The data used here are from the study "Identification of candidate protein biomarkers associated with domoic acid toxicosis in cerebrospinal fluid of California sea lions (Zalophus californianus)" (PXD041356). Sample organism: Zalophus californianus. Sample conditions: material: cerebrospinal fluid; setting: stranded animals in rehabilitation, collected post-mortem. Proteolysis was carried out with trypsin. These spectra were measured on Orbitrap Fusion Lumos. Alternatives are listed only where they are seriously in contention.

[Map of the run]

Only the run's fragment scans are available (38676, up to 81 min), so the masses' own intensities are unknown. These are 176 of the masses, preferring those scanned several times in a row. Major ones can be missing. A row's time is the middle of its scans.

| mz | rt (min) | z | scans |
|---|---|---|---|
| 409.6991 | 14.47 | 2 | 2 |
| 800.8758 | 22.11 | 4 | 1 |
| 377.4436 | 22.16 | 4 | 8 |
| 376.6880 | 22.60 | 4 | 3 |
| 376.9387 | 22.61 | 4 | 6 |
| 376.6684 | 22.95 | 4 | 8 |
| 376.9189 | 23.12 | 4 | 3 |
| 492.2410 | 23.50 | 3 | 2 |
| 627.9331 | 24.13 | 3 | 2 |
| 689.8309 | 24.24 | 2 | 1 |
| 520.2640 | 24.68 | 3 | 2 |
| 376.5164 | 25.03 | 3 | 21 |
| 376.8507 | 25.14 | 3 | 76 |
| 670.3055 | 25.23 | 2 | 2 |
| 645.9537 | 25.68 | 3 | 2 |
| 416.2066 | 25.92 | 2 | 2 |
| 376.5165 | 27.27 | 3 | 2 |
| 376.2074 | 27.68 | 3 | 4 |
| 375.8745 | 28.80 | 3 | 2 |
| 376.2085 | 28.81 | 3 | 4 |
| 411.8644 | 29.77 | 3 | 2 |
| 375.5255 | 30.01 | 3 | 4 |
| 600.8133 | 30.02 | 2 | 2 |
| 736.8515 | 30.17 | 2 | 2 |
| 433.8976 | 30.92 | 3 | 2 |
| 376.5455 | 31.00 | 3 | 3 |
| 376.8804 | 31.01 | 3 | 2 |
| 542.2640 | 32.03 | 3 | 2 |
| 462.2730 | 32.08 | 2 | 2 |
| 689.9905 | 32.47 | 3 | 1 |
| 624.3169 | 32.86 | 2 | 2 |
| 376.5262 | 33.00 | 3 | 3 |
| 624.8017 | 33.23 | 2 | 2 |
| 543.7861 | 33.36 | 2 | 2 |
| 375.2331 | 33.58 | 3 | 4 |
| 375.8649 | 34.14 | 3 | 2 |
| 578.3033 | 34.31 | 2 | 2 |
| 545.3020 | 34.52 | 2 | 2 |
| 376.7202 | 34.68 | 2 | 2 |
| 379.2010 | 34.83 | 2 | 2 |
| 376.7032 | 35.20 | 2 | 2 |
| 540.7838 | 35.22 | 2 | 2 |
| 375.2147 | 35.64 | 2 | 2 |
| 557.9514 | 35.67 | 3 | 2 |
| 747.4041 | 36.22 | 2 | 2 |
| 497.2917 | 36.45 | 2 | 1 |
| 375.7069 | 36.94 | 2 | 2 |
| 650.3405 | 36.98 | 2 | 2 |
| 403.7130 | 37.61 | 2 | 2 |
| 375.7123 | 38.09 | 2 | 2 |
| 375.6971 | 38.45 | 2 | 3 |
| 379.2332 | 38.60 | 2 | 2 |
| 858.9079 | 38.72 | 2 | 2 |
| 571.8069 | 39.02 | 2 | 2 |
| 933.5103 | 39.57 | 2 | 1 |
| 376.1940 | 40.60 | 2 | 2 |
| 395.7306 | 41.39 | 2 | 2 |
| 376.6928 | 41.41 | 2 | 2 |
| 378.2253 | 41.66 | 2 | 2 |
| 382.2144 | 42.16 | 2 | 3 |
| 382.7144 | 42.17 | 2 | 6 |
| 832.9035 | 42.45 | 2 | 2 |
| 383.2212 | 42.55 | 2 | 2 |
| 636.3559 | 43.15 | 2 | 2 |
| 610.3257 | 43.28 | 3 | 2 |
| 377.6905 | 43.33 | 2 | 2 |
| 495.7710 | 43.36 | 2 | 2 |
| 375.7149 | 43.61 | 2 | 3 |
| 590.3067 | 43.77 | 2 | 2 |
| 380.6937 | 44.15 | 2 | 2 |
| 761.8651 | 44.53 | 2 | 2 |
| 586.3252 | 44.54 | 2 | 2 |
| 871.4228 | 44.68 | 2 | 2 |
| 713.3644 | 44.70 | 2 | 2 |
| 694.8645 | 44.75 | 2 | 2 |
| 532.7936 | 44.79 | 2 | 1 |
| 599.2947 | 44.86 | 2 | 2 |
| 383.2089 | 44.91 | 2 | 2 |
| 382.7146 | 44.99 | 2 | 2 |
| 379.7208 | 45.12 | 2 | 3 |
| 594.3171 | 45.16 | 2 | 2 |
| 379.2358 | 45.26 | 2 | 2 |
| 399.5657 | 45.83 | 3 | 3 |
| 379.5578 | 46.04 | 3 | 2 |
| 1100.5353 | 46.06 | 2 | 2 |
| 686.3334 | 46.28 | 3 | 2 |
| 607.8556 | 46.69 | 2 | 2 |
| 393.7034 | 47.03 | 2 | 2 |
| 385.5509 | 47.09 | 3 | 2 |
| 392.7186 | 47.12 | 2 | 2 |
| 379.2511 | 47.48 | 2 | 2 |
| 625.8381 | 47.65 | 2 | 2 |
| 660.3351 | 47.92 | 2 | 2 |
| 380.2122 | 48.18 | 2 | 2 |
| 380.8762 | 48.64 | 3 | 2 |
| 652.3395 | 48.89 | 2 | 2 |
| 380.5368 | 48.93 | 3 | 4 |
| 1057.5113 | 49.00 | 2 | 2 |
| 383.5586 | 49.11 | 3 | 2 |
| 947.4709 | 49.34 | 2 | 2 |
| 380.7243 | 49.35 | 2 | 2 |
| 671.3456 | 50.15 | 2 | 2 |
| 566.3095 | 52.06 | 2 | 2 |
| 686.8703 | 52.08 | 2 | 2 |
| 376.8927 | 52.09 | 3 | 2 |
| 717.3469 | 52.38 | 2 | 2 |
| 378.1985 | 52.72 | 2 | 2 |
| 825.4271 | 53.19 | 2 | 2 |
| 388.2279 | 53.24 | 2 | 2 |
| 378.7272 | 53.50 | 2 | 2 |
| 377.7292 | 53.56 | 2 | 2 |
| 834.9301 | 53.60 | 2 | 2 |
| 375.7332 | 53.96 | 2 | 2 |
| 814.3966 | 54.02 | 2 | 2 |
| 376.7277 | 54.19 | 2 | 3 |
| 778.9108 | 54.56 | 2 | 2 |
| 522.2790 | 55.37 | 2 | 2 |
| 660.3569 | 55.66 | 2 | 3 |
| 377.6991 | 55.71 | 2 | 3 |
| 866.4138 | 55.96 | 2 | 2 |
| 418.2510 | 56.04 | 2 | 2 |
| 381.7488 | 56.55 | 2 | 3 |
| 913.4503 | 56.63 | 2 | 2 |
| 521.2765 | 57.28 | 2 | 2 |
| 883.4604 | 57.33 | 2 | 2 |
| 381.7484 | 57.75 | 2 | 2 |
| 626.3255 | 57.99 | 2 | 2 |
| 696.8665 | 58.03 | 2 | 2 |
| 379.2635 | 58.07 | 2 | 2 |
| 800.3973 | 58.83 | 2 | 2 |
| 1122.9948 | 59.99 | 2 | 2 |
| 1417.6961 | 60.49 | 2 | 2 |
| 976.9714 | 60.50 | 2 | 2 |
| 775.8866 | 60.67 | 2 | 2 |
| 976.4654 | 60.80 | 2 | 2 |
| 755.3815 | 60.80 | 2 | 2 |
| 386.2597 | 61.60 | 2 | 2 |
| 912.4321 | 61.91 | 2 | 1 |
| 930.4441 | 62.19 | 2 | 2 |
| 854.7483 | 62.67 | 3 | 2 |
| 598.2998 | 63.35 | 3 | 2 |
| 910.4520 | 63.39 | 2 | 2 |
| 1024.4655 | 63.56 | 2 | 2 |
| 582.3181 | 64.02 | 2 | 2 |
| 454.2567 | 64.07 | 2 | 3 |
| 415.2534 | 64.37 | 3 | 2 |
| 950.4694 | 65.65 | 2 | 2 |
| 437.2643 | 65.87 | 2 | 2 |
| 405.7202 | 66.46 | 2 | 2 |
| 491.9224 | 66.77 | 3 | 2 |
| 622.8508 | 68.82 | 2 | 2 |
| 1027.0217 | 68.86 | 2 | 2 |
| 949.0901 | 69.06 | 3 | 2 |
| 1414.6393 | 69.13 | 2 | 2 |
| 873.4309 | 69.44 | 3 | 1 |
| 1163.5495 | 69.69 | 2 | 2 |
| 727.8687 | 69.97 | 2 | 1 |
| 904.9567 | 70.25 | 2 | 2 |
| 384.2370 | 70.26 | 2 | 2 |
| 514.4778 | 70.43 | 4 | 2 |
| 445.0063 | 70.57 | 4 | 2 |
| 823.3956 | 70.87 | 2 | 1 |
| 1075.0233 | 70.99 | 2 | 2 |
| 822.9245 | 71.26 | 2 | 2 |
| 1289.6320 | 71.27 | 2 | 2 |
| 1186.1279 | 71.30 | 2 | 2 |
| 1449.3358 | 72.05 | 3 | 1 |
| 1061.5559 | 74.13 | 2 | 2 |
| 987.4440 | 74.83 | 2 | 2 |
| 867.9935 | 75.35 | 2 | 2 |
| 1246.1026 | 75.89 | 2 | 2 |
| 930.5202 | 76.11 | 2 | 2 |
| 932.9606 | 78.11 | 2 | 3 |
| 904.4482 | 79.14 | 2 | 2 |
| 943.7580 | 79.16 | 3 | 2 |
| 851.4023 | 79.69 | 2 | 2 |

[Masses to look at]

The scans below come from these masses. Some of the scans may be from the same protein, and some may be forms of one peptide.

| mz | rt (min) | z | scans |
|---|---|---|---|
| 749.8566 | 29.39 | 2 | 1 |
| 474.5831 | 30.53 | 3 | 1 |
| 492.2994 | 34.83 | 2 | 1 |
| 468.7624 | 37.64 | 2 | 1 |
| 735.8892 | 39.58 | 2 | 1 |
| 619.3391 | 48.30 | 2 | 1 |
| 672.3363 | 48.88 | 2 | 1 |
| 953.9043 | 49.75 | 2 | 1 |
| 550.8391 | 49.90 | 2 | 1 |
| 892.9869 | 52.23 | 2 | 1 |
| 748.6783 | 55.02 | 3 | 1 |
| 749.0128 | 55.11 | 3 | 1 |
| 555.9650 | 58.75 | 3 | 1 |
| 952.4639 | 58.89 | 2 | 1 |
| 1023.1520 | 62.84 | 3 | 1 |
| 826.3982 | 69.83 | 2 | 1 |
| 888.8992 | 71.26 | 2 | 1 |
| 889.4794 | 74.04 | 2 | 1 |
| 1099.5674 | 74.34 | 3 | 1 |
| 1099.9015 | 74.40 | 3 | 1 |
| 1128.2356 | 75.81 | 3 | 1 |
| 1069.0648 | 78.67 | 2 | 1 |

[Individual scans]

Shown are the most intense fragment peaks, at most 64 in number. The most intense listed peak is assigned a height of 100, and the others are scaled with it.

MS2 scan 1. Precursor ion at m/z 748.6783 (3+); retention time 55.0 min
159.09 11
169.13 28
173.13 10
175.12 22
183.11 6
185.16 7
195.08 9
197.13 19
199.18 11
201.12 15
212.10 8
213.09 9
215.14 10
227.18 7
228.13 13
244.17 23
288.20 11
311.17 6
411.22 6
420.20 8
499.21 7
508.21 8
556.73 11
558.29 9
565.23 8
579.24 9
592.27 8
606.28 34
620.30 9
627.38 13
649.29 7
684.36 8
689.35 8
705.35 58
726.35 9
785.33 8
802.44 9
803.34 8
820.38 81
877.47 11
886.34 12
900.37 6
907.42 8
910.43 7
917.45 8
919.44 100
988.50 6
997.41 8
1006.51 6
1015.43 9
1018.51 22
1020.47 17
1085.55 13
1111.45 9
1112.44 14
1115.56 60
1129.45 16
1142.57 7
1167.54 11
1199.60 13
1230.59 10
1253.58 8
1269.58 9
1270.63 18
Leading candidate: NPDSHGYDKDPVVDVWNMR
Probability: 99%
Fragment matches:
159.09 11 Imm-W
169.13 28 internal PV-CO
173.13 10 ?
175.12 22 y1+
183.11 6 ?
185.16 7 ?
195.08 9 b2-NH3+
197.13 19 internal PV
199.18 11 ?
201.12 15 ?
212.10 8 b2+
213.09 9 internal PD
215.14 10 ?
227.18 7 ?
228.13 13 ?
244.17 23 ?
288.20 11 ?
311.17 6 ?
411.22 6 internal DPVV
420.20 8 y3+
499.21 7 b9-NH3++
508.21 8 ?
556.73 11 ?
558.29 9 y9++
565.23 8 b10++
579.24 9 ?
592.27 8 ?
606.28 34 y4+
620.30 9 ?
627.38 13 ?
649.29 7 ?
684.36 8 ?
689.35 8 ?
705.35 58 y5+
726.35 9 ?
785.33 8 ?
802.44 9 ?
803.34 8 ?
820.38 81 y6+
877.47 11 ?
886.34 12 b8+
900.37 6 ?
907.42 8 y15-NH3++
910.43 7 ?
917.45 8 ?
919.44 100 y7+
988.50 6 ?
997.41 8 b9-NH3+
1006.51 6 ?
1015.43 9 ?
1018.51 22 y8+
1020.47 17 ?
1085.55 13 ?
1111.45 9 b10-H2O+
1112.44 14 b10-NH3+
1115.56 60 y9+
1129.45 16 b10+
1142.57 7 ?
1167.54 11 ?
1199.60 13 ?
1230.59 10 y10+
1253.58 8 ?
1269.58 9 ?
1270.63 18 ?

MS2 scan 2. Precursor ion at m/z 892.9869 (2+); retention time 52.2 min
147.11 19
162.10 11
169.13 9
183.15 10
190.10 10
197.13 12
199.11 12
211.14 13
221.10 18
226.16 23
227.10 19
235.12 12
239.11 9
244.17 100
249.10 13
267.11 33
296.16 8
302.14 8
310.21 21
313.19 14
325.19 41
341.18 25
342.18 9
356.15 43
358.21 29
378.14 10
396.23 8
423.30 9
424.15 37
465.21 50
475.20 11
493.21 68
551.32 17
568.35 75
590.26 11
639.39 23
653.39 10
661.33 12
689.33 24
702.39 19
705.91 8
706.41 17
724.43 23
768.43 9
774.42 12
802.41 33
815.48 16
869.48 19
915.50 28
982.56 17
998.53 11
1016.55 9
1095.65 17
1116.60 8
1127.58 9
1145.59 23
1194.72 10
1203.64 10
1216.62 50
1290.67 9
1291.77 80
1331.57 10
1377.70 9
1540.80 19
Leading candidate: unidentified

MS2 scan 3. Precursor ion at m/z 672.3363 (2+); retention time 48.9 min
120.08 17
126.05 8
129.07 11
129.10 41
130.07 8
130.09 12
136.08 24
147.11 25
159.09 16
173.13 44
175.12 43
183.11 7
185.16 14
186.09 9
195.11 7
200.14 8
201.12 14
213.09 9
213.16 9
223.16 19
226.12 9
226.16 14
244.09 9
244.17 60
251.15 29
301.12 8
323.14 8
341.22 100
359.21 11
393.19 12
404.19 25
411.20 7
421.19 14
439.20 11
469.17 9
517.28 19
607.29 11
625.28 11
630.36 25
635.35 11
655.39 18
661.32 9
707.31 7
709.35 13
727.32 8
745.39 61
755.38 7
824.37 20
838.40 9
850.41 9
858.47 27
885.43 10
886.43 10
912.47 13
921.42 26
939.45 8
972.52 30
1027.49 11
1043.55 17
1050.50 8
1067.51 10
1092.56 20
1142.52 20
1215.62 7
Leading candidate: GAGDANIDLIGGN(deam)R
Probability: 98%
Fragment matches:
120.08 17 ?
126.05 8 ?
129.07 11 b2+
129.10 41 ?
130.07 8 ?
130.09 12 ?
136.08 24 ?
147.11 25 ?
159.09 16 ?
173.13 44 ?
175.12 43 y1+
183.11 7 ?
185.16 14 ?
186.09 9 b3+
195.11 7 ?
200.14 8 ?
201.12 14 ?
213.09 9 ?
213.16 9 ?
223.16 19 ?
226.12 9 ?
226.16 14 ?
244.09 9 internal AGD
244.17 60 ?
251.15 29 ?
301.12 8 b4+
323.14 8 ?
341.22 100 internal LIGG
359.21 11 ?
393.19 12 ?
404.19 25 y4+
411.20 7 ?
421.19 14 ?
439.20 11 ?
469.17 9 b6-NH3+
517.28 19 y5+
607.29 11 ?
625.28 11 ?
630.36 25 y6+
635.35 11 ?
655.39 18 ?
661.32 9 ?
707.31 7 ?
709.35 13 ?
727.32 8 ?
745.39 61 y7+
755.38 7 ?
824.37 20 ?
838.40 9 ?
850.41 9 ?
858.47 27 y8+
885.43 10 ?
886.43 10 ?
912.47 13 ?
921.42 26 ?
939.45 8 ?
972.52 30 y9+
1027.49 11 ?
1043.55 17 y10+
1050.50 8 ?
1067.51 10 ?
1092.56 20 ?
1142.52 20 ?
1215.62 7 ?

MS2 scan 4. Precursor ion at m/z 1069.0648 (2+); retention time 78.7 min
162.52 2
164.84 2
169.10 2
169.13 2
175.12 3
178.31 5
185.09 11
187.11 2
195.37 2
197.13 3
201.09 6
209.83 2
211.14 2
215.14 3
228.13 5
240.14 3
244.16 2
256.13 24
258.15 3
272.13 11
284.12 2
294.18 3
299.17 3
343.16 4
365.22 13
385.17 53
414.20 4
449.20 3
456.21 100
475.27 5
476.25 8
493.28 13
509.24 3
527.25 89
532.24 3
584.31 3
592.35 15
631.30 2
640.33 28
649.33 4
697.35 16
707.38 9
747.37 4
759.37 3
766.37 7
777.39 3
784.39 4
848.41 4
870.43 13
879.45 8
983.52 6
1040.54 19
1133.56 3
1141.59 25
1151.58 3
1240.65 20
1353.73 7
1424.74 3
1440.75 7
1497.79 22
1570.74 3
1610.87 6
Leading candidate: (ac)-AAAEAALGSLVTGLYDVQAFK
Probability: 99%
Fragment matches:
162.52 2 ?
164.84 2 ?
169.10 2 ?
169.13 2 ?
175.12 3 ?
178.31 5 ?
185.09 11 b2+
187.11 2 ?
195.37 2 ?
197.13 3 ?
201.09 6 internal AE
209.83 2 ?
211.14 2 ?
215.14 3 ?
228.13 5 a3+
240.14 3 internal LGS-H2O
244.16 2 ?
256.13 24 b3+
258.15 3 internal LGS
272.13 11 internal AAE
284.12 2 ?
294.18 3 y2+
299.17 3 internal VQA
343.16 4 internal DVQ
365.22 13 y3+
385.17 53 b4+
414.20 4 internal DVQA
449.20 3 internal GLYD
456.21 100 b5+
475.27 5 y4-H2O+
476.25 8 y4-NH3+
493.28 13 y4+
509.24 3 b6-H2O+
527.25 89 b6+
532.24 3 ?
584.31 3 ?
592.35 15 y5+
631.30 2 ?
640.33 28 b7+
649.33 4 ?
697.35 16 b8+
707.38 9 y6+
747.37 4 ?
759.37 3 ?
766.37 7 b9-H2O+
777.39 3 ?
784.39 4 b9+
848.41 4 ?
870.43 13 y7+
879.45 8 b10-H2O+
983.52 6 y8+
1040.54 19 y9+
1133.56 3 ?
1141.59 25 y10+
1151.58 3 ?
1240.65 20 y11+
1353.73 7 y12+
1424.74 3 ?
1440.75 7 ?
1497.79 22 y14+
1570.74 3 ?
1610.87 6 y15+

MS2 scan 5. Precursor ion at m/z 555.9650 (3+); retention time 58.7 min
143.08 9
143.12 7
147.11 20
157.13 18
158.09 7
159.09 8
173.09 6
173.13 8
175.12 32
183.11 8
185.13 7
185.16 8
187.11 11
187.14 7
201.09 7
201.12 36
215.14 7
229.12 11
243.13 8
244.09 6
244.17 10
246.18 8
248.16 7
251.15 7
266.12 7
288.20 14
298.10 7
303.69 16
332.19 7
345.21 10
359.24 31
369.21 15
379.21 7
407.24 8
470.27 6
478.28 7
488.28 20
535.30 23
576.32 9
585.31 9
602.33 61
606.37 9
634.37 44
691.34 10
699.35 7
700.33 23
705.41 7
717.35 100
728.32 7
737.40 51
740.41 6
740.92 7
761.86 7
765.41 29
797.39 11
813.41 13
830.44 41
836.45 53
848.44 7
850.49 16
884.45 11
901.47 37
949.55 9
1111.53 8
Leading candidate: GVLHQVMALDNEALR
Probability: 99%
Fragment matches:
143.08 9 ?
143.12 7 ?
147.11 20 ?
157.13 18 internal AL-CO
158.09 7 y1-NH3+
159.09 8 ?
173.09 6 internal EA-CO
173.13 8 ?
175.12 32 y1+
183.11 8 ?
185.13 7 internal AL
185.16 8 ?
187.11 11 ?
187.14 7 ?
201.09 7 internal EA
201.12 36 internal LD-CO
215.14 7 ?
229.12 11 internal LD
243.13 8 ?
244.09 6 internal NE
244.17 10 ?
246.18 8 ?
248.16 7 ?
251.15 7 internal LH
266.12 7 internal HQ
288.20 14 y2+
298.10 7 ?
303.69 16 ?
332.19 7 ?
345.21 10 ?
359.24 31 y3+
369.21 15 ?
379.21 7 internal LHQ
407.24 8 b4+
470.27 6 y4-H2O+
478.28 7 internal VLHQ
488.28 20 y4+
535.30 23 b5+
576.32 9 ?
585.31 9 y5-NH3+
602.33 61 y5+
606.37 9 ?
634.37 44 b6+
691.34 10 ?
699.35 7 y6-H2O+
700.33 23 y6-NH3+
705.41 7 ?
717.35 100 y6+
728.32 7 ?
737.40 51 ?
740.41 6 ?
740.92 7 ?
761.86 7 ?
765.41 29 b7+
797.39 11 ?
813.41 13 y7-NH3+
830.44 41 y7+
836.45 53 b8+
848.44 7 ?
850.49 16 ?
884.45 11 y8-NH3+
901.47 37 y8+
949.55 9 ?
1111.53 8 ?
Apparently also in the isolation window: AALC(cam)HFC(cam)IDMLNAK, 3+, precursor 555.27. Ions: 143.08 (b2+), 147.11 (y1+), 332.19 (y3+), 576.32 (y5+), 691.34 (y6+), 1111.53 (y9+)

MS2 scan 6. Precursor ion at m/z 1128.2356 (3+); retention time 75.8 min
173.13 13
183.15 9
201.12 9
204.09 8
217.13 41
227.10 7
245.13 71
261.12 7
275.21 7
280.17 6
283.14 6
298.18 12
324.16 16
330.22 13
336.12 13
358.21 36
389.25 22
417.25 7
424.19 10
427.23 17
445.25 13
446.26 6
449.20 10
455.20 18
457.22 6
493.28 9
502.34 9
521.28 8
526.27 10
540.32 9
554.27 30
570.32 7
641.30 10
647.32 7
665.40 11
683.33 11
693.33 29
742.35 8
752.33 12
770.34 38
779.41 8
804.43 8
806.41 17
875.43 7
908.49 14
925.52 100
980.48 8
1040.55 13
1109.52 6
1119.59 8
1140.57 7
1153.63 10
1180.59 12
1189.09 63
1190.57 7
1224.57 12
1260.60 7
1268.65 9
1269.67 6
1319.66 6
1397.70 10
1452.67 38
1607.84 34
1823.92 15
Leading candidate: SLPFIYGDIPPEMVSEPLEDLDPYYINKK
Probability: 99%
Fragment matches:
173.13 13 a2+
183.15 9 ?
201.12 9 b2+
204.09 8 ?
217.13 41 internal PF-CO
227.10 7 internal PE
245.13 71 internal PF
261.12 7 internal PY
275.21 7 y2+
280.17 6 b3-H2O+
283.14 6 ?
298.18 12 b3+
324.16 16 internal PPE
330.22 13 ?
336.12 13 internal YGD
358.21 36 internal LPF
389.25 22 y3+
417.25 7 a4+
424.19 10 internal PYY
427.23 17 b4-H2O+
445.25 13 b4+
446.26 6 ?
449.20 10 internal IYGD
455.20 18 ?
457.22 6 ?
493.28 9 ?
502.34 9 y4+
521.28 8 internal PFIY
526.27 10 ?
540.32 9 b5-H2O+
554.27 30 internal YYIN
570.32 7 ?
641.30 10 internal PPEMVS
647.32 7 ?
665.40 11 y5+
683.33 11 internal PLEDLD
693.33 29 internal PFIYGD
742.35 8 ?
752.33 12 ?
770.34 38 ?
779.41 8 internal PYYINK
804.43 8 y13++
806.41 17 ?
875.43 7 b8-H2O+
908.49 14 y7-NH3+
925.52 100 y7+
980.48 8 ?
1040.55 13 y8+
1109.52 6 ?
1119.59 8 ?
1140.57 7 y19++
1153.63 10 y9+
1180.59 12 y20-NH3++
1189.09 63 y20++
1190.57 7 ?
1224.57 12 ?
1260.60 7 ?
1268.65 9 y10+
1269.67 6 ?
1319.66 6 ?
1397.70 10 y11+
1452.67 38 ?
1607.84 34 y13+
1823.92 15 y15+

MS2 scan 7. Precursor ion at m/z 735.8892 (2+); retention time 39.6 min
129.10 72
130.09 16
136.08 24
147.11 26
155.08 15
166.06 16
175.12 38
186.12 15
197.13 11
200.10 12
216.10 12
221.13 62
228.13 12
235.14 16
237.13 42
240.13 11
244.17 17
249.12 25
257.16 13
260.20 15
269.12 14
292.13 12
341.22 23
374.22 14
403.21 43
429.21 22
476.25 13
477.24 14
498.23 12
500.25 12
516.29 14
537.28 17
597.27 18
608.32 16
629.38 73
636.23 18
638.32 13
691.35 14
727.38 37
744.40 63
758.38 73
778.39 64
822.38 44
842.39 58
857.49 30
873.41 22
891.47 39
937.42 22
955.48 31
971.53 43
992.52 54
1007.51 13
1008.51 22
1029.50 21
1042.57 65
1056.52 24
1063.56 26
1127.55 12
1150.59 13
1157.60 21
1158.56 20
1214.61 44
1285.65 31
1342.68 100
Leading candidate: KGAGDANIDLIGGNR
Probability: 99%
Fragment matches:
129.10 72 ?
130.09 16 ?
136.08 24 ?
147.11 26 ?
155.08 15 ?
166.06 16 ?
175.12 38 y1+
186.12 15 b2+
197.13 11 ?
200.10 12 ?
216.10 12 ?
221.13 62 ?
228.13 12 internal NI
235.14 16 ?
237.13 42 ?
240.13 11 b3-NH3+
244.17 17 ?
249.12 25 ?
257.16 13 b3+
260.20 15 ?
269.12 14 ?
292.13 12 ?
341.22 23 internal LIGG
374.22 14 ?
403.21 43 y4+
429.21 22 b5+
476.25 13 ?
477.24 14 ?
498.23 12 ?
500.25 12 b6+
516.29 14 y5+
537.28 17 ?
597.27 18 b7-NH3+
608.32 16 ?
629.38 73 y6+
636.23 18 ?
638.32 13 ?
691.35 14 ?
727.38 37 b8+
744.40 63 y7+
758.38 73 ?
778.39 64 ?
822.38 44 ?
842.39 58 b9+
857.49 30 y8+
873.41 22 ?
891.47 39 ?
937.42 22 ?
955.48 31 b10+
971.53 43 y9+
992.52 54 ?
1007.51 13 ?
1008.51 22 ?
1029.50 21 ?
1042.57 65 y10+
1056.52 24 ?
1063.56 26 ?
1127.55 12 ?
1150.59 13 ?
1157.60 21 y11+
1158.56 20 ?
1214.61 44 y12+
1285.65 31 y13+
1342.68 100 y14+

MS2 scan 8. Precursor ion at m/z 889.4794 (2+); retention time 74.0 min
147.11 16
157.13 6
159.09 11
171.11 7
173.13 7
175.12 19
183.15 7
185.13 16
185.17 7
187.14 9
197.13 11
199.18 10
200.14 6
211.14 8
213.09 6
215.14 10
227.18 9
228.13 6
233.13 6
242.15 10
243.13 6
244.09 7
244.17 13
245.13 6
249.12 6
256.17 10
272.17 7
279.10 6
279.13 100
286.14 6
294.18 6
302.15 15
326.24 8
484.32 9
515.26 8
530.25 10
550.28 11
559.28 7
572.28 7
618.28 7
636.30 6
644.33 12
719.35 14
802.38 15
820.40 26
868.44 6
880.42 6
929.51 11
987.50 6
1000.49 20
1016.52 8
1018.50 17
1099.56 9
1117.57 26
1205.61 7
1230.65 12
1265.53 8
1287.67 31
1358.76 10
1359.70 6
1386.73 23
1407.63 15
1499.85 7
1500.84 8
Leading candidate: TLYHGFTPTVLGVIPY
Probability: 99%
Fragment matches:
147.11 16 ?
157.13 6 ?
159.09 11 ?
171.11 7 internal LG
173.13 7 ?
175.12 19 ?
183.15 7 internal IP-CO
185.13 16 ?
185.17 7 ?
187.14 9 a2+
197.13 11 b2-H2O+
199.18 10 ?
200.14 6 ?
211.14 8 internal IP
213.09 6 ?
215.14 10 b2+
227.18 9 ?
228.13 6 ?
233.13 6 ?
242.15 10 ?
243.13 6 ?
244.09 7 ?
244.17 13 ?
245.13 6 ?
249.12 6 internal FT
256.17 10 ?
272.17 7 ?
279.10 6 ?
279.13 100 y2+
286.14 6 ?
294.18 6 ?
302.15 15 ?
326.24 8 ?
484.32 9 ?
515.26 8 b4+
530.25 10 ?
550.28 11 b10-H2O++
559.28 7 b10++
572.28 7 b5+
618.28 7 ?
636.30 6 ?
644.33 12 b12++
719.35 14 b6+
802.38 15 b7-H2O+
820.40 26 b7+
868.44 6 ?
880.42 6 ?
929.51 11 ?
987.50 6 ?
1000.49 20 b9-H2O+
1016.52 8 ?
1018.50 17 b9+
1099.56 9 b10-H2O+
1117.57 26 b10+
1205.61 7 ?
1230.65 12 b11+
1265.53 8 ?
1287.67 31 b12+
1358.76 10 a13+
1359.70 6 ?
1386.73 23 b13+
1407.63 15 ?
1499.85 7 ?
1500.84 8 ?

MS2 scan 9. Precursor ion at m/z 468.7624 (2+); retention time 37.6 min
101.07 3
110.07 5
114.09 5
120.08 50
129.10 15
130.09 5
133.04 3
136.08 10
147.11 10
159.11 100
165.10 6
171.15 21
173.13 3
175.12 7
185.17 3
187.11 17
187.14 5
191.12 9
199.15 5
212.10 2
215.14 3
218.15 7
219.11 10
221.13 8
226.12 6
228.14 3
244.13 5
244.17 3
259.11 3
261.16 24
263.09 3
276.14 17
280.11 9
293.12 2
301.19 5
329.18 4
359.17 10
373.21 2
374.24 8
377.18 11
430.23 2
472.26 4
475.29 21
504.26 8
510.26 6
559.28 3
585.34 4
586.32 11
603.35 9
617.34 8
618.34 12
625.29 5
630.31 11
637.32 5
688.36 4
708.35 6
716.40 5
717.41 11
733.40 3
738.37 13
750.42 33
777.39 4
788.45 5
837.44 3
Leading candidate: SVFQTINK
Probability: 99%
Fragment matches:
101.07 3 Imm-Q
110.07 5 ?
114.09 5 ?
120.08 50 Imm-F
129.10 15 y1-H2O+
130.09 5 y1-NH3+
133.04 3 ?
136.08 10 ?
147.11 10 y1+
159.11 100 a2+
165.10 6 ?
171.15 21 ?
173.13 3 ?
175.12 7 ?
185.17 3 ?
187.11 17 b2+
187.14 5 internal TI-CO
191.12 9 ?
199.15 5 ?
212.10 2 ?
215.14 3 internal TI
218.15 7 ?
219.11 10 ?
221.13 8 ?
226.12 6 ?
228.14 3 internal IN
244.13 5 y2-NH3+
244.17 3 ?
259.11 3 ?
261.16 24 y2+
263.09 3 ?
276.14 17 internal FQ
280.11 9 ?
293.12 2 ?
301.19 5 ?
329.18 4 internal TIN
359.17 10 internal FQT-H2O
373.21 2 ?
374.24 8 y3+
377.18 11 internal FQT
430.23 2 ?
472.26 4 ?
475.29 21 y4+
504.26 8 ?
510.26 6 ?
559.28 3 ?
585.34 4 y5-H2O+
586.32 11 y5-NH3+
603.35 9 y5+
617.34 8 ?
618.34 12 ?
625.29 5 ?
630.31 11 ?
637.32 5 ?
688.36 4 ?
708.35 6 ?
716.40 5 ?
717.41 11 ?
733.40 3 y6-NH3+
738.37 13 ?
750.42 33 y6+
777.39 4 ?
788.45 5 ?
837.44 3 ?
Apparently also in the isolation window: VVLDYEAK, 2+, precursor 468.76. Ions: 199.15 (b2+), 218.15 (y2+), 510.26 (y4+), 625.29 (y5+), 738.37 (y6+), 837.44 (y7+)

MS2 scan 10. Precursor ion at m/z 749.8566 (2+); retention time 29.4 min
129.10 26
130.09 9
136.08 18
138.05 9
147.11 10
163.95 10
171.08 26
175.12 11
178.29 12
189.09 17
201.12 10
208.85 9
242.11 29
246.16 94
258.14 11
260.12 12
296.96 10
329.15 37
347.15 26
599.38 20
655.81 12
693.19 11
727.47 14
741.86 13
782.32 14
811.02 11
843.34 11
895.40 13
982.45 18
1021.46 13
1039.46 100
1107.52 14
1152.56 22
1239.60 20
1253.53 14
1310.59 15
Leading candidate: no confident match

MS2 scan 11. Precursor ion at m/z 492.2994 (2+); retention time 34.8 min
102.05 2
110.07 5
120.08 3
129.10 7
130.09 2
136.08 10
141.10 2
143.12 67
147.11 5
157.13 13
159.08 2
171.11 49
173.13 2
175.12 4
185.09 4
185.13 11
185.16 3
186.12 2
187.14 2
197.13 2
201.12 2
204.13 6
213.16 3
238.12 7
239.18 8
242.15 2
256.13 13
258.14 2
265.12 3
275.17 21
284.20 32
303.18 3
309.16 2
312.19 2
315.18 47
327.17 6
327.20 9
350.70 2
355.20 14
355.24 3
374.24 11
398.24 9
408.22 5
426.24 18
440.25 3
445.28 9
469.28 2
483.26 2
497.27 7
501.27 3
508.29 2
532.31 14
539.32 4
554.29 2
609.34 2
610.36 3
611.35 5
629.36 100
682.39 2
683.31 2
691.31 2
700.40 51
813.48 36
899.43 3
Leading candidate: AVIAPSAVAGK
Probability: 99%
Fragment matches:
102.05 2 ?
110.07 5 ?
120.08 3 ?
129.10 7 y1-H2O+
130.09 2 y1-NH3+
136.08 10 ?
141.10 2 ?
143.12 67 a2+
147.11 5 y1+
157.13 13 internal IA-CO
159.08 2 internal SA
171.11 49 b2+
173.13 2 ?
175.12 4 ?
185.09 4 internal PS
185.13 11 internal IA
185.16 3 internal VI-CO
186.12 2 y2-H2O+
187.14 2 ?
197.13 2 ?
201.12 2 ?
204.13 6 y2+
213.16 3 internal VI
238.12 7 internal APS-H2O
239.18 8 ?
242.15 2 internal AVA
256.13 13 internal APS
258.14 2 y3-NH3+
265.12 3 ?
275.17 21 y3+
284.20 32 b3+
303.18 3 ?
309.16 2 ?
312.19 2 ?
315.18 47 y7++
327.17 6 internal APSA
327.20 9 ?
350.70 2 y8++
355.20 14 internal PSAV
355.24 3 b4+
374.24 11 y4+
398.24 9 y9-H2O++
408.22 5 ?
426.24 18 internal PSAVA
440.25 3 ?
445.28 9 y5+
469.28 2 ?
483.26 2 internal PSAVAG
497.27 7 ?
501.27 3 ?
508.29 2 ?
532.31 14 y6+
539.32 4 b6+
554.29 2 ?
609.34 2 ?
610.36 3 b7+
611.35 5 y7-H2O+
629.36 100 y7+
682.39 2 y8-H2O+
683.31 2 ?
691.31 2 ?
700.40 51 y8+
813.48 36 y9+
899.43 3 ?

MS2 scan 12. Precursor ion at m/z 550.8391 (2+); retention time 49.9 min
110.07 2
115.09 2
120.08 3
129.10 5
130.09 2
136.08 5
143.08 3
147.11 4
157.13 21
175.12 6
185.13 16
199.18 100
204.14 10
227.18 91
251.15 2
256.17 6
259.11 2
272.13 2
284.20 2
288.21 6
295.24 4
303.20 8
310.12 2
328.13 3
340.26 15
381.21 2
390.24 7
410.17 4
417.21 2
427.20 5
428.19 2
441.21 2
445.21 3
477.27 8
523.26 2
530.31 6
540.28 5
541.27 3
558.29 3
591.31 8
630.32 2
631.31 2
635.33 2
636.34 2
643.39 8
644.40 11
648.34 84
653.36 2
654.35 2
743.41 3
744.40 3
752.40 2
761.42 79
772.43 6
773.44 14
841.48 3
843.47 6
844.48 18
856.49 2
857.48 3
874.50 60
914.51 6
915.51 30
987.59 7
Leading candidate: LLIIGNSSVGK
Probability: 40%
Not ruled out: ILIIGNSSVGK [40%]; LLLIGNSSVGK [20%]
Fragment matches (first sequence):
110.07 2 ?
115.09 2 ?
120.08 3 ?
129.10 5 y1-H2O+
130.09 2 y1-NH3+
136.08 5 ?
143.08 3 ?
147.11 4 y1+
157.13 21 ?
175.12 6 ?
185.13 16 ?
199.18 100 a2+
204.14 10 y2+
227.18 91 b2+
251.15 2 ?
256.17 6 ?
259.11 2 internal GNS
272.13 2 ?
284.20 2 internal IIG
288.21 6 ?
295.24 4 ?
303.20 8 y3+
310.12 2 ?
328.13 3 ?
340.26 15 b3+
381.21 2 y8++
390.24 7 y4+
410.17 4 ?
417.21 2 ?
427.20 5 ?
428.19 2 ?
441.21 2 ?
445.21 3 ?
477.27 8 y5+
523.26 2 ?
530.31 6 ?
540.28 5 ?
541.27 3 ?
558.29 3 ?
591.31 8 y6+
630.32 2 y7-H2O+
631.31 2 y7-NH3+
635.33 2 ?
636.34 2 ?
643.39 8 ?
644.40 11 ?
648.34 84 y7+
653.36 2 ?
654.35 2 ?
743.41 3 y8-H2O+
744.40 3 y8-NH3+
752.40 2 ?
761.42 79 y8+
772.43 6 ?
773.44 14 ?
841.48 3 ?
843.47 6 ?
844.48 18 ?
856.49 2 y9-H2O+
857.48 3 y9-NH3+
874.50 60 y9+
914.51 6 ?
915.51 30 ?
987.59 7 y10+
Apparently also in the isolation window: ALAAELNQLR, 2+, precursor 549.82. Ions: 175.12 (y1+), 185.13 (b2+), 256.17 (b3+), 288.21 (y2+), 530.31 (y4+), 643.39 (y5+), 772.43 (y6+), 843.47 (y7+), 914.51 (y8+)

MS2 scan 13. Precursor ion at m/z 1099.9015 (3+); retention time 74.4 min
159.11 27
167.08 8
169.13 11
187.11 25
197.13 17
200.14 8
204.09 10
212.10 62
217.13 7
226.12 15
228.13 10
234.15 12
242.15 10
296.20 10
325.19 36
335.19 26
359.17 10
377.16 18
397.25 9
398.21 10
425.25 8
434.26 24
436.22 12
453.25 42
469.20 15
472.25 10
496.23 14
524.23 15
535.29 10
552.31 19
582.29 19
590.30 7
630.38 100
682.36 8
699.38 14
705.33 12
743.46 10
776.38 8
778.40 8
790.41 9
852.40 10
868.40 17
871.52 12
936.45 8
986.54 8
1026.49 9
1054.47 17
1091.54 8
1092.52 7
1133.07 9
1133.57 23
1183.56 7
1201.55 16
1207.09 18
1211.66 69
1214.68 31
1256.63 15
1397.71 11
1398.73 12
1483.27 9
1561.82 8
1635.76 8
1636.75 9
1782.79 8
Leading candidate: SVFPNLQVFPALGN(deam)HDYWPQDQLPVVTSK
Probability: 85%
Fragment matches:
159.11 27 a2+
167.08 8 ?
169.13 11 ?
187.11 25 b2+
197.13 17 ?
200.14 8 ?
204.09 10 ?
212.10 62 ?
217.13 7 ?
226.12 15 ?
228.13 10 ?
234.15 12 y2+
242.15 10 internal ALG
296.20 10 internal PVV
325.19 36 internal PNL
335.19 26 y3+
359.17 10 internal FPN
377.16 18 ?
397.25 9 ?
398.21 10 ?
425.25 8 ?
434.26 24 y4+
436.22 12 ?
453.25 42 internal PNLQ
469.20 15 internal PQDQ
472.25 10 internal FPNL
496.23 14 ?
524.23 15 ?
535.29 10 ?
552.31 19 internal PNLQV
582.29 19 internal PQDQL
590.30 7 ?
630.38 100 y6+
682.36 8 ?
699.38 14 y12++
705.33 12 ?
743.46 10 y7+
776.38 8 ?
778.40 8 ?
790.41 9 ?
852.40 10 ?
868.40 17 ?
871.52 12 y8+
936.45 8 ?
986.54 8 y9+
1026.49 9 ?
1054.47 17 ?
1091.54 8 ?
1092.52 7 b19++
1133.07 9 ?
1133.57 23 y20++
1183.56 7 ?
1201.55 16 ?
1207.09 18 y21++
1211.66 69 y11+
1214.68 31 ?
1256.63 15 y22++
1397.71 11 ?
1398.73 12 ?
1483.27 9 ?
1561.82 8 ?
1635.76 8 ?
1636.75 9 ?
1782.79 8 ?

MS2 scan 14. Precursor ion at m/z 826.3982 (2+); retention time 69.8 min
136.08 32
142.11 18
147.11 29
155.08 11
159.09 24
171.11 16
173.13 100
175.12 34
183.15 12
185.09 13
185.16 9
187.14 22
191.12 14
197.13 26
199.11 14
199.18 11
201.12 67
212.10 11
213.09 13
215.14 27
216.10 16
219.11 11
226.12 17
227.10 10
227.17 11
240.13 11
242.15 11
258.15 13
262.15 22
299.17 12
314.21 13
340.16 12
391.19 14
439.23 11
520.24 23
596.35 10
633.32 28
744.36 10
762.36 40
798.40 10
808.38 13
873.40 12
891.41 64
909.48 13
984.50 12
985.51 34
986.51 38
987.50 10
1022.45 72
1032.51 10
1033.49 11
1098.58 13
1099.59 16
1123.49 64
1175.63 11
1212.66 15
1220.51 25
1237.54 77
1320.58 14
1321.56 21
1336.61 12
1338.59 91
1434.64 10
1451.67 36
Leading candidate: SILTNTMEELEESR
Probability: 99%
Fragment matches:
136.08 32 ?
142.11 18 ?
147.11 29 ?
155.08 11 ?
159.09 24 ?
171.11 16 ?
173.13 100 a2+
175.12 34 y1+
183.15 12 ?
185.09 13 ?
185.16 9 ?
187.14 22 internal LT-CO
191.12 14 ?
197.13 26 internal LT-H2O
199.11 14 ?
199.18 11 internal IL-CO
201.12 67 b2+
212.10 11 ?
213.09 13 ?
215.14 27 internal LT
216.10 16 internal TN
219.11 11 ?
226.12 17 ?
227.10 10 ?
227.17 11 internal IL
240.13 11 ?
242.15 11 ?
258.15 13 ?
262.15 22 y2+
299.17 12 ?
314.21 13 b3+
340.16 12 ?
391.19 14 y3+
439.23 11 ?
520.24 23 y4+
596.35 10 ?
633.32 28 y5+
744.36 10 b7-NH3+
762.36 40 y6+
798.40 10 ?
808.38 13 ?
873.40 12 b8-NH3+
891.41 64 y7+
909.48 13 ?
984.50 12 ?
985.51 34 ?
986.51 38 ?
987.50 10 ?
1022.45 72 y8+
1032.51 10 ?
1033.49 11 ?
1098.58 13 ?
1099.59 16 ?
1123.49 64 y9+
1175.63 11 ?
1212.66 15 ?
1220.51 25 y10-NH3+
1237.54 77 y10+
1320.58 14 y11-H2O+
1321.56 21 y11-NH3+
1336.61 12 ?
1338.59 91 y11+
1434.64 10 y12-NH3+
1451.67 36 y12+

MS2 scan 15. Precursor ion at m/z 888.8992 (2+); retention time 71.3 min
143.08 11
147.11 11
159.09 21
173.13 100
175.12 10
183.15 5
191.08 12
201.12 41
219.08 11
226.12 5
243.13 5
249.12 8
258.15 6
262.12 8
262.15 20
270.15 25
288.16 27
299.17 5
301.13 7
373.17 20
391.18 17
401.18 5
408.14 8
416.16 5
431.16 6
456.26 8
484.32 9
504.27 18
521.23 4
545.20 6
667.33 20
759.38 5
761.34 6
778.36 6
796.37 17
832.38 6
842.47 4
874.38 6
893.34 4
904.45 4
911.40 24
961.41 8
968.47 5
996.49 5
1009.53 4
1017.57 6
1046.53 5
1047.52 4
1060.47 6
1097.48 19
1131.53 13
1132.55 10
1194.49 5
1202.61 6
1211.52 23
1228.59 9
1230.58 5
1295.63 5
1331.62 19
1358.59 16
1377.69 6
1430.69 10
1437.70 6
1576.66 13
Leading candidate: TVSMFNWDEYIEDK
Probability: 99%
Fragment matches:
143.08 11 ?
147.11 11 y1+
159.09 21 Imm-W
173.13 100 a2+
175.12 10 ?
183.15 5 ?
191.08 12 internal SM-CO
201.12 41 b2+
219.08 11 internal SM
226.12 5 ?
243.13 5 internal IE
249.12 8 ?
258.15 6 ?
262.12 8 internal FN
262.15 20 ?
270.15 25 b3-H2O+
288.16 27 b3+
299.17 5 ?
301.13 7 internal NW
373.17 20 y3-H2O+
391.18 17 y3+
401.18 5 b4-H2O+
408.14 8 internal DEY
416.16 5 internal NWD
431.16 6 ?
456.26 8 ?
484.32 9 ?
504.27 18 y4+
521.23 4 internal DEYI
545.20 6 internal NWDE
667.33 20 y5+
759.38 5 ?
761.34 6 ?
778.36 6 y6-H2O+
796.37 17 y6+
832.38 6 ?
842.47 4 ?
874.38 6 ?
893.34 4 ?
904.45 4 ?
911.40 24 y7+
961.41 8 ?
968.47 5 ?
996.49 5 ?
1009.53 4 ?
1017.57 6 ?
1046.53 5 ?
1047.52 4 ?
1060.47 6 ?
1097.48 19 y8+
1131.53 13 ?
1132.55 10 ?
1194.49 5 y9-NH3+
1202.61 6 ?
1211.52 23 y9+
1228.59 9 ?
1230.58 5 ?
1295.63 5 ?
1331.62 19 ?
1358.59 16 y10+
1377.69 6 ?
1430.69 10 ?
1437.70 6 ?
1576.66 13 y12+

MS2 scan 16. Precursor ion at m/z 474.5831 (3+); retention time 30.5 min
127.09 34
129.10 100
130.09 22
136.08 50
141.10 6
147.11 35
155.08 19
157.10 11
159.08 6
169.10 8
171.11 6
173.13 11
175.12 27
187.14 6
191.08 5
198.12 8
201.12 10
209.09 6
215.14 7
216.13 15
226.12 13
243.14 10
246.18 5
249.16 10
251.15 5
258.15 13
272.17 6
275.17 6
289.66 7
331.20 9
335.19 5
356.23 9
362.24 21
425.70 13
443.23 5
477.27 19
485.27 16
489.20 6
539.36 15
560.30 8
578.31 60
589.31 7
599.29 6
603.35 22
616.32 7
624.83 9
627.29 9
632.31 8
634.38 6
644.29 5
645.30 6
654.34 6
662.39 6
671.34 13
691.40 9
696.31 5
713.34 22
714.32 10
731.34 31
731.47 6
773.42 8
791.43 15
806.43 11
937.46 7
Leading candidate: NKLEMDITDSKK
Probability: 99%
Fragment matches:
127.09 34 ?
129.10 100 y1-H2O+
130.09 22 y1-NH3+
136.08 50 ?
141.10 6 ?
147.11 35 y1+
155.08 19 ?
157.10 11 ?
159.08 6 ?
169.10 8 ?
171.11 6 ?
173.13 11 ?
175.12 27 ?
187.14 6 ?
191.08 5 ?
198.12 8 ?
201.12 10 ?
209.09 6 ?
215.14 7 ?
216.13 15 ?
226.12 13 b2-NH3+
243.14 10 b4++
246.18 5 ?
249.16 10 ?
251.15 5 ?
258.15 13 ?
272.17 6 ?
275.17 6 ?
289.66 7 y5++
331.20 9 ?
335.19 5 ?
356.23 9 b3+
362.24 21 y3+
425.70 13 ?
443.23 5 ?
477.27 19 y4+
485.27 16 b4+
489.20 6 internal LEMD
539.36 15 ?
560.30 8 y5-H2O+
578.31 60 y5+
589.31 7 ?
599.29 6 b5-NH3+
603.35 22 ?
616.32 7 b5+
624.83 9 ?
627.29 9 ?
632.31 8 ?
634.38 6 ?
644.29 5 ?
645.30 6 ?
654.34 6 ?
662.39 6 ?
671.34 13 ?
691.40 9 y6+
696.31 5 ?
713.34 22 ?
714.32 10 ?
731.34 31 b6+
731.47 6 ?
773.42 8 ?
791.43 15 ?
806.43 11 y7+
937.46 7 y8+

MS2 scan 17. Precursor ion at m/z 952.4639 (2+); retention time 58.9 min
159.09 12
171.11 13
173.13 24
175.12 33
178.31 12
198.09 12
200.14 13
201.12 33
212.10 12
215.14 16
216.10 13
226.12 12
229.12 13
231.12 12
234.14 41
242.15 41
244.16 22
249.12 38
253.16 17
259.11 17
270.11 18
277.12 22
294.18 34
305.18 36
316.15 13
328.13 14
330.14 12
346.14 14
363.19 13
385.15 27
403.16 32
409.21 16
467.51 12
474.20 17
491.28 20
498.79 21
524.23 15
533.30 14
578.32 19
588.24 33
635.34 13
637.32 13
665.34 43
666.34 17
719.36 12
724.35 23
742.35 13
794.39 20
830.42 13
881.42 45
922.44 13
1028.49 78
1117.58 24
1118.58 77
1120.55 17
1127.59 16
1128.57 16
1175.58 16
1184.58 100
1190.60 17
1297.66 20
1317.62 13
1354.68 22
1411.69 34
Leading candidate: EFSGAGGIGVFSESSSVASK isolated at M+1
Probability: 99%
Fragment matches:
159.09 12 ?
171.11 13 internal GI
173.13 24 ?
175.12 33 ?
178.31 12 ?
198.09 12 internal SGA-H2O
200.14 13 ?
201.12 33 ?
212.10 12 ?
215.14 16 ?
216.10 13 internal SGA
226.12 12 ?
229.12 13 ?
231.12 12 ?
234.14 41 y2+
242.15 41 ?
244.16 22 ?
249.12 38 a2+
253.16 17 ?
259.11 17 b2-H2O+
270.11 18 ?
277.12 22 b2+
294.18 34 ?
305.18 36 y3+
316.15 13 ?
328.13 14 ?
330.14 12 ?
346.14 14 b3-H2O+
363.19 13 ?
385.15 27 ?
403.16 32 b4-H2O+
409.21 16 ?
467.51 12 ?
474.20 17 b5-H2O+
491.28 20 y5+
498.79 21 ?
524.23 15 ?
533.30 14 ?
578.32 19 y6+
588.24 33 b7-H2O+
635.34 13 ?
637.32 13 ?
665.34 43 y7+
666.34 17 ?
719.36 12 ?
724.35 23 ?
742.35 13 ?
794.39 20 y8+
830.42 13 ?
881.42 45 y9+
922.44 13 ?
1028.49 78 y10+
1117.58 24 ?
1118.58 77 ?
1120.55 17 ?
1127.59 16 ?
1128.57 16 ?
1175.58 16 ?
1184.58 100 y12+
1190.60 17 ?
1297.66 20 y13+
1317.62 13 ?
1354.68 22 y14+
1411.69 34 y15+

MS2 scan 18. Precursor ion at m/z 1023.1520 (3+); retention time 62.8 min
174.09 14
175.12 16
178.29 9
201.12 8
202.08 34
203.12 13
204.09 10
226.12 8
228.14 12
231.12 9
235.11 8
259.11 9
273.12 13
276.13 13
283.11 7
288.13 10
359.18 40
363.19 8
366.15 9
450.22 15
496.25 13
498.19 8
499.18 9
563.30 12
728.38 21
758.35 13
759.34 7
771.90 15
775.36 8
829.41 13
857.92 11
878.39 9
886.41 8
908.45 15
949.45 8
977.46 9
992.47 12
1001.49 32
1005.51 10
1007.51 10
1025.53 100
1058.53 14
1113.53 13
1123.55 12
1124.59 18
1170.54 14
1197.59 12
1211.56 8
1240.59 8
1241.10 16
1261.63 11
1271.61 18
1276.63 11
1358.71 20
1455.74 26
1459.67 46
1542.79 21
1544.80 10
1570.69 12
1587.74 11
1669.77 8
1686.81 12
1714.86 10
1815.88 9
Leading candidate: NSGQEASFMIWTGDSPPHVPVHELSTDK isolated at M+1
Probability: 99%
Fragment matches:
174.09 14 a2+
175.12 16 ?
178.29 9 ?
201.12 8 internal LS
202.08 34 b2+
203.12 13 ?
204.09 10 ?
226.12 8 ?
228.14 12 ?
231.12 9 ?
235.11 8 ?
259.11 9 b3+
273.12 13 internal SGQ
276.13 13 ?
283.11 7 ?
288.13 10 internal WT
359.18 40 ?
363.19 8 y3+
366.15 9 internal SFM
450.22 15 y4+
496.25 13 ?
498.19 8 b5-H2O+
499.18 9 b5-NH3+
563.30 12 y5+
728.38 21 y13++
758.35 13 ?
759.34 7 ?
771.90 15 y14++
775.36 8 ?
829.41 13 y7+
857.92 11 y16++
878.39 9 ?
886.41 8 ?
908.45 15 y17++
949.45 8 ?
977.46 9 ?
992.47 12 y18-H2O++
1001.49 32 y18++
1005.51 10 ?
1007.51 10 y9-H2O+
1025.53 100 y9+
1058.53 14 ?
1113.53 13 ?
1123.55 12 y20++
1124.59 18 y10+
1170.54 14 ?
1197.59 12 ?
1211.56 8 ?
1240.59 8 y22++
1241.10 16 y22++ isotope
1261.63 11 ?
1271.61 18 ?
1276.63 11 ?
1358.71 20 y12+
1455.74 26 y13+
1459.67 46 ?
1542.79 21 y14+
1544.80 10 ?
1570.69 12 ?
1587.74 11 ?
1669.77 8 ?
1686.81 12 ?
1714.86 10 y16+
1815.88 9 y17+

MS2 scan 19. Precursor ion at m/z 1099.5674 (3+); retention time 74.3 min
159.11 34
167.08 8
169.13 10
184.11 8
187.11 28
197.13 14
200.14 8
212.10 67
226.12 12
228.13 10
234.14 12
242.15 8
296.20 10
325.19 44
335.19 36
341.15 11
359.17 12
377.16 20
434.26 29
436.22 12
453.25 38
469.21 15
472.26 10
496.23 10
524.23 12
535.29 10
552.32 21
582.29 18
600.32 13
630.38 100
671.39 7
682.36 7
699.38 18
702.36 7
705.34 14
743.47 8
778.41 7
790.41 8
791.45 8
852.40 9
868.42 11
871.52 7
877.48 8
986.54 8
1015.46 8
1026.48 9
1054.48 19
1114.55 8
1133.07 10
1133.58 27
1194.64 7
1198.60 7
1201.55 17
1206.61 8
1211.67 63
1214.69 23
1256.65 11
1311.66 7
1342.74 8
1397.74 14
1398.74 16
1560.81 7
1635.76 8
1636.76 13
Relative to scan 13, this peptide measures about 1.00 Da lighter. Shared peaks include that scan's y3+, y4+, y6+, y7+, y8+, y9+, y11+ and y12++. Shifted by that mass, divided by the ion's charge: scan 13's y20++ to 1133.07, y21++ to 1206.61.
Leading candidate: SVFPNLQVFPALGNHDYWPQDQLPVVTSK
Probability: 90%
Fragment matches:
159.11 34 a2+
167.08 8 ?
169.13 10 ?
184.11 8 ?
187.11 28 b2+
197.13 14 ?
200.14 8 ?
212.10 67 ?
226.12 12 ?
228.13 10 ?
234.14 12 y2+
242.15 8 internal ALG
296.20 10 internal PVV
325.19 44 internal PNL
335.19 36 y3+
341.15 11 internal PQD
359.17 12 internal FPN
377.16 20 ?
434.26 29 y4+
436.22 12 ?
453.25 38 internal PNLQ
469.21 15 internal PQDQ
472.26 10 internal FPNL
496.23 10 ?
524.23 12 ?
535.29 10 ?
552.32 21 internal PNLQV
582.29 18 internal PQDQL
600.32 13 ?
630.38 100 y6+
671.39 7 ?
682.36 7 ?
699.38 18 y12++
702.36 7 ?
705.34 14 ?
743.47 8 y7+
778.41 7 ?
790.41 8 ?
791.45 8 ?
852.40 9 ?
868.42 11 ?
871.52 7 y8+
877.48 8 ?
986.54 8 y9+
1015.46 8 ?
1026.48 9 ?
1054.48 19 ?
1114.55 8 ?
1133.07 10 y20++
1133.58 27 y20++ isotope
1194.64 7 y11-NH3+
1198.60 7 ?
1201.55 17 ?
1206.61 8 y21++
1211.67 63 y11+
1214.69 23 ?
1256.65 11 ?
1311.66 7 y23-NH3++
1342.74 8 ?
1397.74 14 y12+
1398.74 16 y12+ isotope
1560.81 7 y13+
1635.76 8 ?
1636.76 13 ?

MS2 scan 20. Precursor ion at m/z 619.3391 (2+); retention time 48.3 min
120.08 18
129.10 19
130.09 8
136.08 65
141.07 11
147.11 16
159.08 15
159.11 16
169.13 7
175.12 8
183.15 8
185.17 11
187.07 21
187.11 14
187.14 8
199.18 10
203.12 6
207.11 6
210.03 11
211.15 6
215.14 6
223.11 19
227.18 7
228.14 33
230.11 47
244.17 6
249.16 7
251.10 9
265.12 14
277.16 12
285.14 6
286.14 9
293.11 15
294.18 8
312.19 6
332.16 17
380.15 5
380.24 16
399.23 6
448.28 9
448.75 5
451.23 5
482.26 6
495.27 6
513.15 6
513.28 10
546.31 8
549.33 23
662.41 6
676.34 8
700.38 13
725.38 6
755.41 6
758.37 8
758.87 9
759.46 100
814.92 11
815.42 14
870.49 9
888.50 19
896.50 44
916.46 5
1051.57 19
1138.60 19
Leading candidate: VSYEPITSTLK
Probability: 99%
Fragment matches:
120.08 18 ?
129.10 19 y1-H2O+
130.09 8 y1-NH3+
136.08 65 Imm-Y
141.07 11 ?
147.11 16 y1+
159.08 15 ?
159.11 16 a2+
169.13 7 ?
175.12 8 ?
183.15 8 ?
185.17 11 ?
187.07 21 ?
187.11 14 b2+
187.14 8 ?
199.18 10 ?
203.12 6 ?
207.11 6 ?
210.03 11 ?
211.15 6 ?
215.14 6 ?
223.11 19 ?
227.18 7 ?
228.14 33 ?
230.11 47 ?
244.17 6 ?
249.16 7 ?
251.10 9 ?
265.12 14 ?
277.16 12 ?
285.14 6 ?
286.14 9 ?
293.11 15 ?
294.18 8 internal PIT-H2O
312.19 6 internal PIT
332.16 17 b3-H2O+
380.15 5 internal SYE
380.24 16 y7++
399.23 6 ?
448.28 9 y4+
448.75 5 ?
451.23 5 ?
482.26 6 ?
495.27 6 ?
513.15 6 ?
513.28 10 ?
546.31 8 ?
549.33 23 y5+
662.41 6 y6+
676.34 8 ?
700.38 13 ?
725.38 6 ?
755.41 6 ?
758.37 8 ?
758.87 9 ?
759.46 100 y7+
814.92 11 ?
815.42 14 ?
870.49 9 y8-H2O+
888.50 19 y8+
896.50 44 ?
916.46 5 ?
1051.57 19 y9+
1138.60 19 y10+

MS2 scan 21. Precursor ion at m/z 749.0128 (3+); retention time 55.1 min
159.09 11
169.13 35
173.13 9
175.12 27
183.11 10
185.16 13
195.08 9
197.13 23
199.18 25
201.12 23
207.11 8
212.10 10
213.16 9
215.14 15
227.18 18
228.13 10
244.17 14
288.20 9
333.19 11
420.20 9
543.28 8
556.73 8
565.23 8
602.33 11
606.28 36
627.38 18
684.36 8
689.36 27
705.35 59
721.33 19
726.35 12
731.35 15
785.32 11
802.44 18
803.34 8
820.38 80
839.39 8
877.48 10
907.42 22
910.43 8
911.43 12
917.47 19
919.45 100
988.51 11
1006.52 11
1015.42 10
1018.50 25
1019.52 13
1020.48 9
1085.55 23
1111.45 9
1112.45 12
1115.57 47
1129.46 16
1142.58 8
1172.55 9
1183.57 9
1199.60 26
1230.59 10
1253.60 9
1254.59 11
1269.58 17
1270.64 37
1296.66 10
Leading candidate: NPDSHGYDKDPVVDVWNMR isolated at M+1
Probability: 99%
Fragment matches:
159.09 11 Imm-W
169.13 35 internal PV-CO
173.13 9 ?
175.12 27 y1+
183.11 10 ?
185.16 13 ?
195.08 9 b2-NH3+
197.13 23 internal PV
199.18 25 ?
201.12 23 ?
207.11 8 ?
212.10 10 b2+
213.16 9 ?
215.14 15 ?
227.18 18 ?
228.13 10 ?
244.17 14 ?
288.20 9 ?
333.19 11 ?
420.20 9 y3+
543.28 8 ?
556.73 8 ?
565.23 8 b10++
602.33 11 ?
606.28 36 y4+
627.38 18 ?
684.36 8 ?
689.36 27 ?
705.35 59 y5+
721.33 19 ?
726.35 12 ?
731.35 15 ?
785.32 11 ?
802.44 18 ?
803.34 8 ?
820.38 80 y6+
839.39 8 ?
877.48 10 ?
907.42 22 y15-NH3++
910.43 8 ?
911.43 12 ?
917.47 19 ?
919.45 100 y7+
988.51 11 ?
1006.52 11 ?
1015.42 10 ?
1018.50 25 ?
1019.52 13 ?
1020.48 9 ?
1085.55 23 ?
1111.45 9 b10-H2O+
1112.45 12 b10-H2O+ isotope
1115.57 47 y9+
1129.46 16 b10+
1142.58 8 ?
1172.55 9 ?
1183.57 9 ?
1199.60 26 ?
1230.59 10 y10+
1253.60 9 ?
1254.59 11 ?
1269.58 17 ?
1270.64 37 ?
1296.66 10 ?

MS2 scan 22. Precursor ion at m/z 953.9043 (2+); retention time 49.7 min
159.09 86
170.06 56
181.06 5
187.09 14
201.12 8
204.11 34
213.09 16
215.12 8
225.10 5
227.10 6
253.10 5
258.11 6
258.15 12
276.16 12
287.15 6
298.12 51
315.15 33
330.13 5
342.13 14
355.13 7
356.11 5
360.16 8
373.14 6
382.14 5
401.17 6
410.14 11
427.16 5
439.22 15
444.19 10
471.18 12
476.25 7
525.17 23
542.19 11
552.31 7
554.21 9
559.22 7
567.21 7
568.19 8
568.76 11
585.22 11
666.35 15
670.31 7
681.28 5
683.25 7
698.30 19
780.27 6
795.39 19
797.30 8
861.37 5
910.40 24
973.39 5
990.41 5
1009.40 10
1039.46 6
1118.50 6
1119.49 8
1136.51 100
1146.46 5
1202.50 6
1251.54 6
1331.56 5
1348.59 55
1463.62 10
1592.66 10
Leading candidate: WQEDPDPEDENLYEK
Probability: 99%
Fragment matches:
159.09 86 Imm-W
170.06 56 ?
181.06 5 ?
187.09 14 ?
201.12 8 ?
204.11 34 ?
213.09 16 internal DP
215.12 8 ?
225.10 5 ?
227.10 6 internal PE
253.10 5 ?
258.11 6 internal QE
258.15 12 y2-H2O+
276.16 12 y2+
287.15 6 a2+
298.12 51 b2-NH3+
315.15 33 b2+
330.13 5 ?
342.13 14 internal EDP
355.13 7 internal QED-H2O
356.11 5 ?
360.16 8 ?
373.14 6 internal QED
382.14 5 ?
401.17 6 ?
410.14 11 ?
427.16 5 b3-NH3+
439.22 15 y3+
444.19 10 b3+
471.18 12 internal PEDE
476.25 7 ?
525.17 23 ?
542.19 11 b4-NH3+
552.31 7 y4+
554.21 9 internal PDPED
559.22 7 b4+
567.21 7 ?
568.19 8 ?
568.76 11 y9++
585.22 11 internal PEDEN
666.35 15 y5+
670.31 7 ?
681.28 5 ?
683.25 7 internal PDPEDE
698.30 19 internal PEDENL
780.27 6 ?
795.39 19 y6+
797.30 8 ?
861.37 5 ?
910.40 24 ?
973.39 5 ?
990.41 5 ?
1009.40 10 ?
1039.46 6 y8+
1118.50 6 y9-H2O+
1119.49 8 y9-NH3+
1136.51 100 y9+
1146.46 5 ?
1202.50 6 ?
1251.54 6 y10+
1331.56 5 y11-NH3+
1348.59 55 y11+
1463.62 10 y12+
1592.66 10 y13+

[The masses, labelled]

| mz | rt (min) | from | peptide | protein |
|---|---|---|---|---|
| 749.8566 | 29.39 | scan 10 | not assigned | - |
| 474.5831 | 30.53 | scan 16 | NKLEMDITDSKK | USO1 |
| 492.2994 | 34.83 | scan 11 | AVIAPSAVAGK | NDUFB11 |
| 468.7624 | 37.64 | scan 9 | SVFQTINK | SLC16A1 |
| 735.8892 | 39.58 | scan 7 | KGAGDANIDLIGGNR | SLC16A1 |
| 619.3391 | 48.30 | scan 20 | VSYEPITSTLK | Sodium channel protein (A0A6P9FJ43) |
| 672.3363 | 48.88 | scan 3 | GAGDANIDLIGGN(deam)R | SLC16A1 |
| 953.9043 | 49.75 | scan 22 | WQEDPDPEDENLYEK | NDUFB11 |
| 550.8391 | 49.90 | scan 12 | LLIIGNSSVGK (I or L uncertain) | RAB3A |
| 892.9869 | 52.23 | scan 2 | not assigned | - |
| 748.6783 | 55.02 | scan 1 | NPDSHGYDKDPVVDVWNMR | NDUFB11 |
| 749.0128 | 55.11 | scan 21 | NPDSHGYDKDPVVDVWNMR isolated at M+1 | NDUFB11 |
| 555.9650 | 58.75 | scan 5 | GVLHQVMALDNEALR | DNAJC11 |
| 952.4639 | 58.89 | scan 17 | EFSGAGGIGVFSESSSVASK isolated at M+1 | Sodium channel protein (A0A6P9FJ43) |
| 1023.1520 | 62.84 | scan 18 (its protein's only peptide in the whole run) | NSGQEASFMIWTGDSPPHVPVHELSTDK isolated at M+1 | SMPDL3A (rests on one peptide) |
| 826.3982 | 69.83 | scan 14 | SILTNTMEELEESR | Sodium channel protein (A0A6P9FJ43) |
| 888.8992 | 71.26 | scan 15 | TVSMFNWDEYIEDK | Sodium channel protein (A0A6P9FJ43) |
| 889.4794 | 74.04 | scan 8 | TLYHGFTPTVLGVIPY | SLC25A42 |
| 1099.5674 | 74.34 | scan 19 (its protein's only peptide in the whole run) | SVFPNLQVFPALGNHDYWPQDQLPVVTSK | SMPDL3A (rests on one peptide) |
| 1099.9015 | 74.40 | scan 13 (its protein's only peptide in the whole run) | SVFPNLQVFPALGN(deam)HDYWPQDQLPVVTSK | SMPDL3A (rests on one peptide) |
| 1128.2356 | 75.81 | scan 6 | SLPFIYGDIPPEMVSEPLEDLDPYYINKK | Sodium channel protein (A0A6P9FJ43) |
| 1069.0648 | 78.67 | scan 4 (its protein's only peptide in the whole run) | (ac)-AAAEAALGSLVTGLYDVQAFK | UMPS (rests on one peptide) |

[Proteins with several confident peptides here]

- Scans 1, 11, 21 and 22: 3 peptides of NADH dehydrogenase [ubiquinone] 1 beta subcomplex subunit 11, mitochondrial (NDUFB11, A0A6J2EBM4). These scans cover residues 36-46 and 55-88 of its 154 residues.
- Scans 3, 7 and 9: 3 peptides of Monocarboxylate transporter 1 (SLC16A1, A0A6J2CUC3). These scans cover residues 224-238 and 244-251 of its 499 residues.
- Scans 6, 14, 15, 17 and 20: 5 peptides of Sodium channel protein (LOC113920611, A0A6P9FJ43). These scans cover residues 61-89, 310-323, 473-492, 710-723 and 1892-1902 of its 2006 residues.
- Scans 13, 18 and 19: 2 peptides of Acid sphingomyelinase-like phosphodiesterase (SMPDL3A, A0A6J2DQ58). These scans cover residues 97-124 and 138-166 of its 453 residues.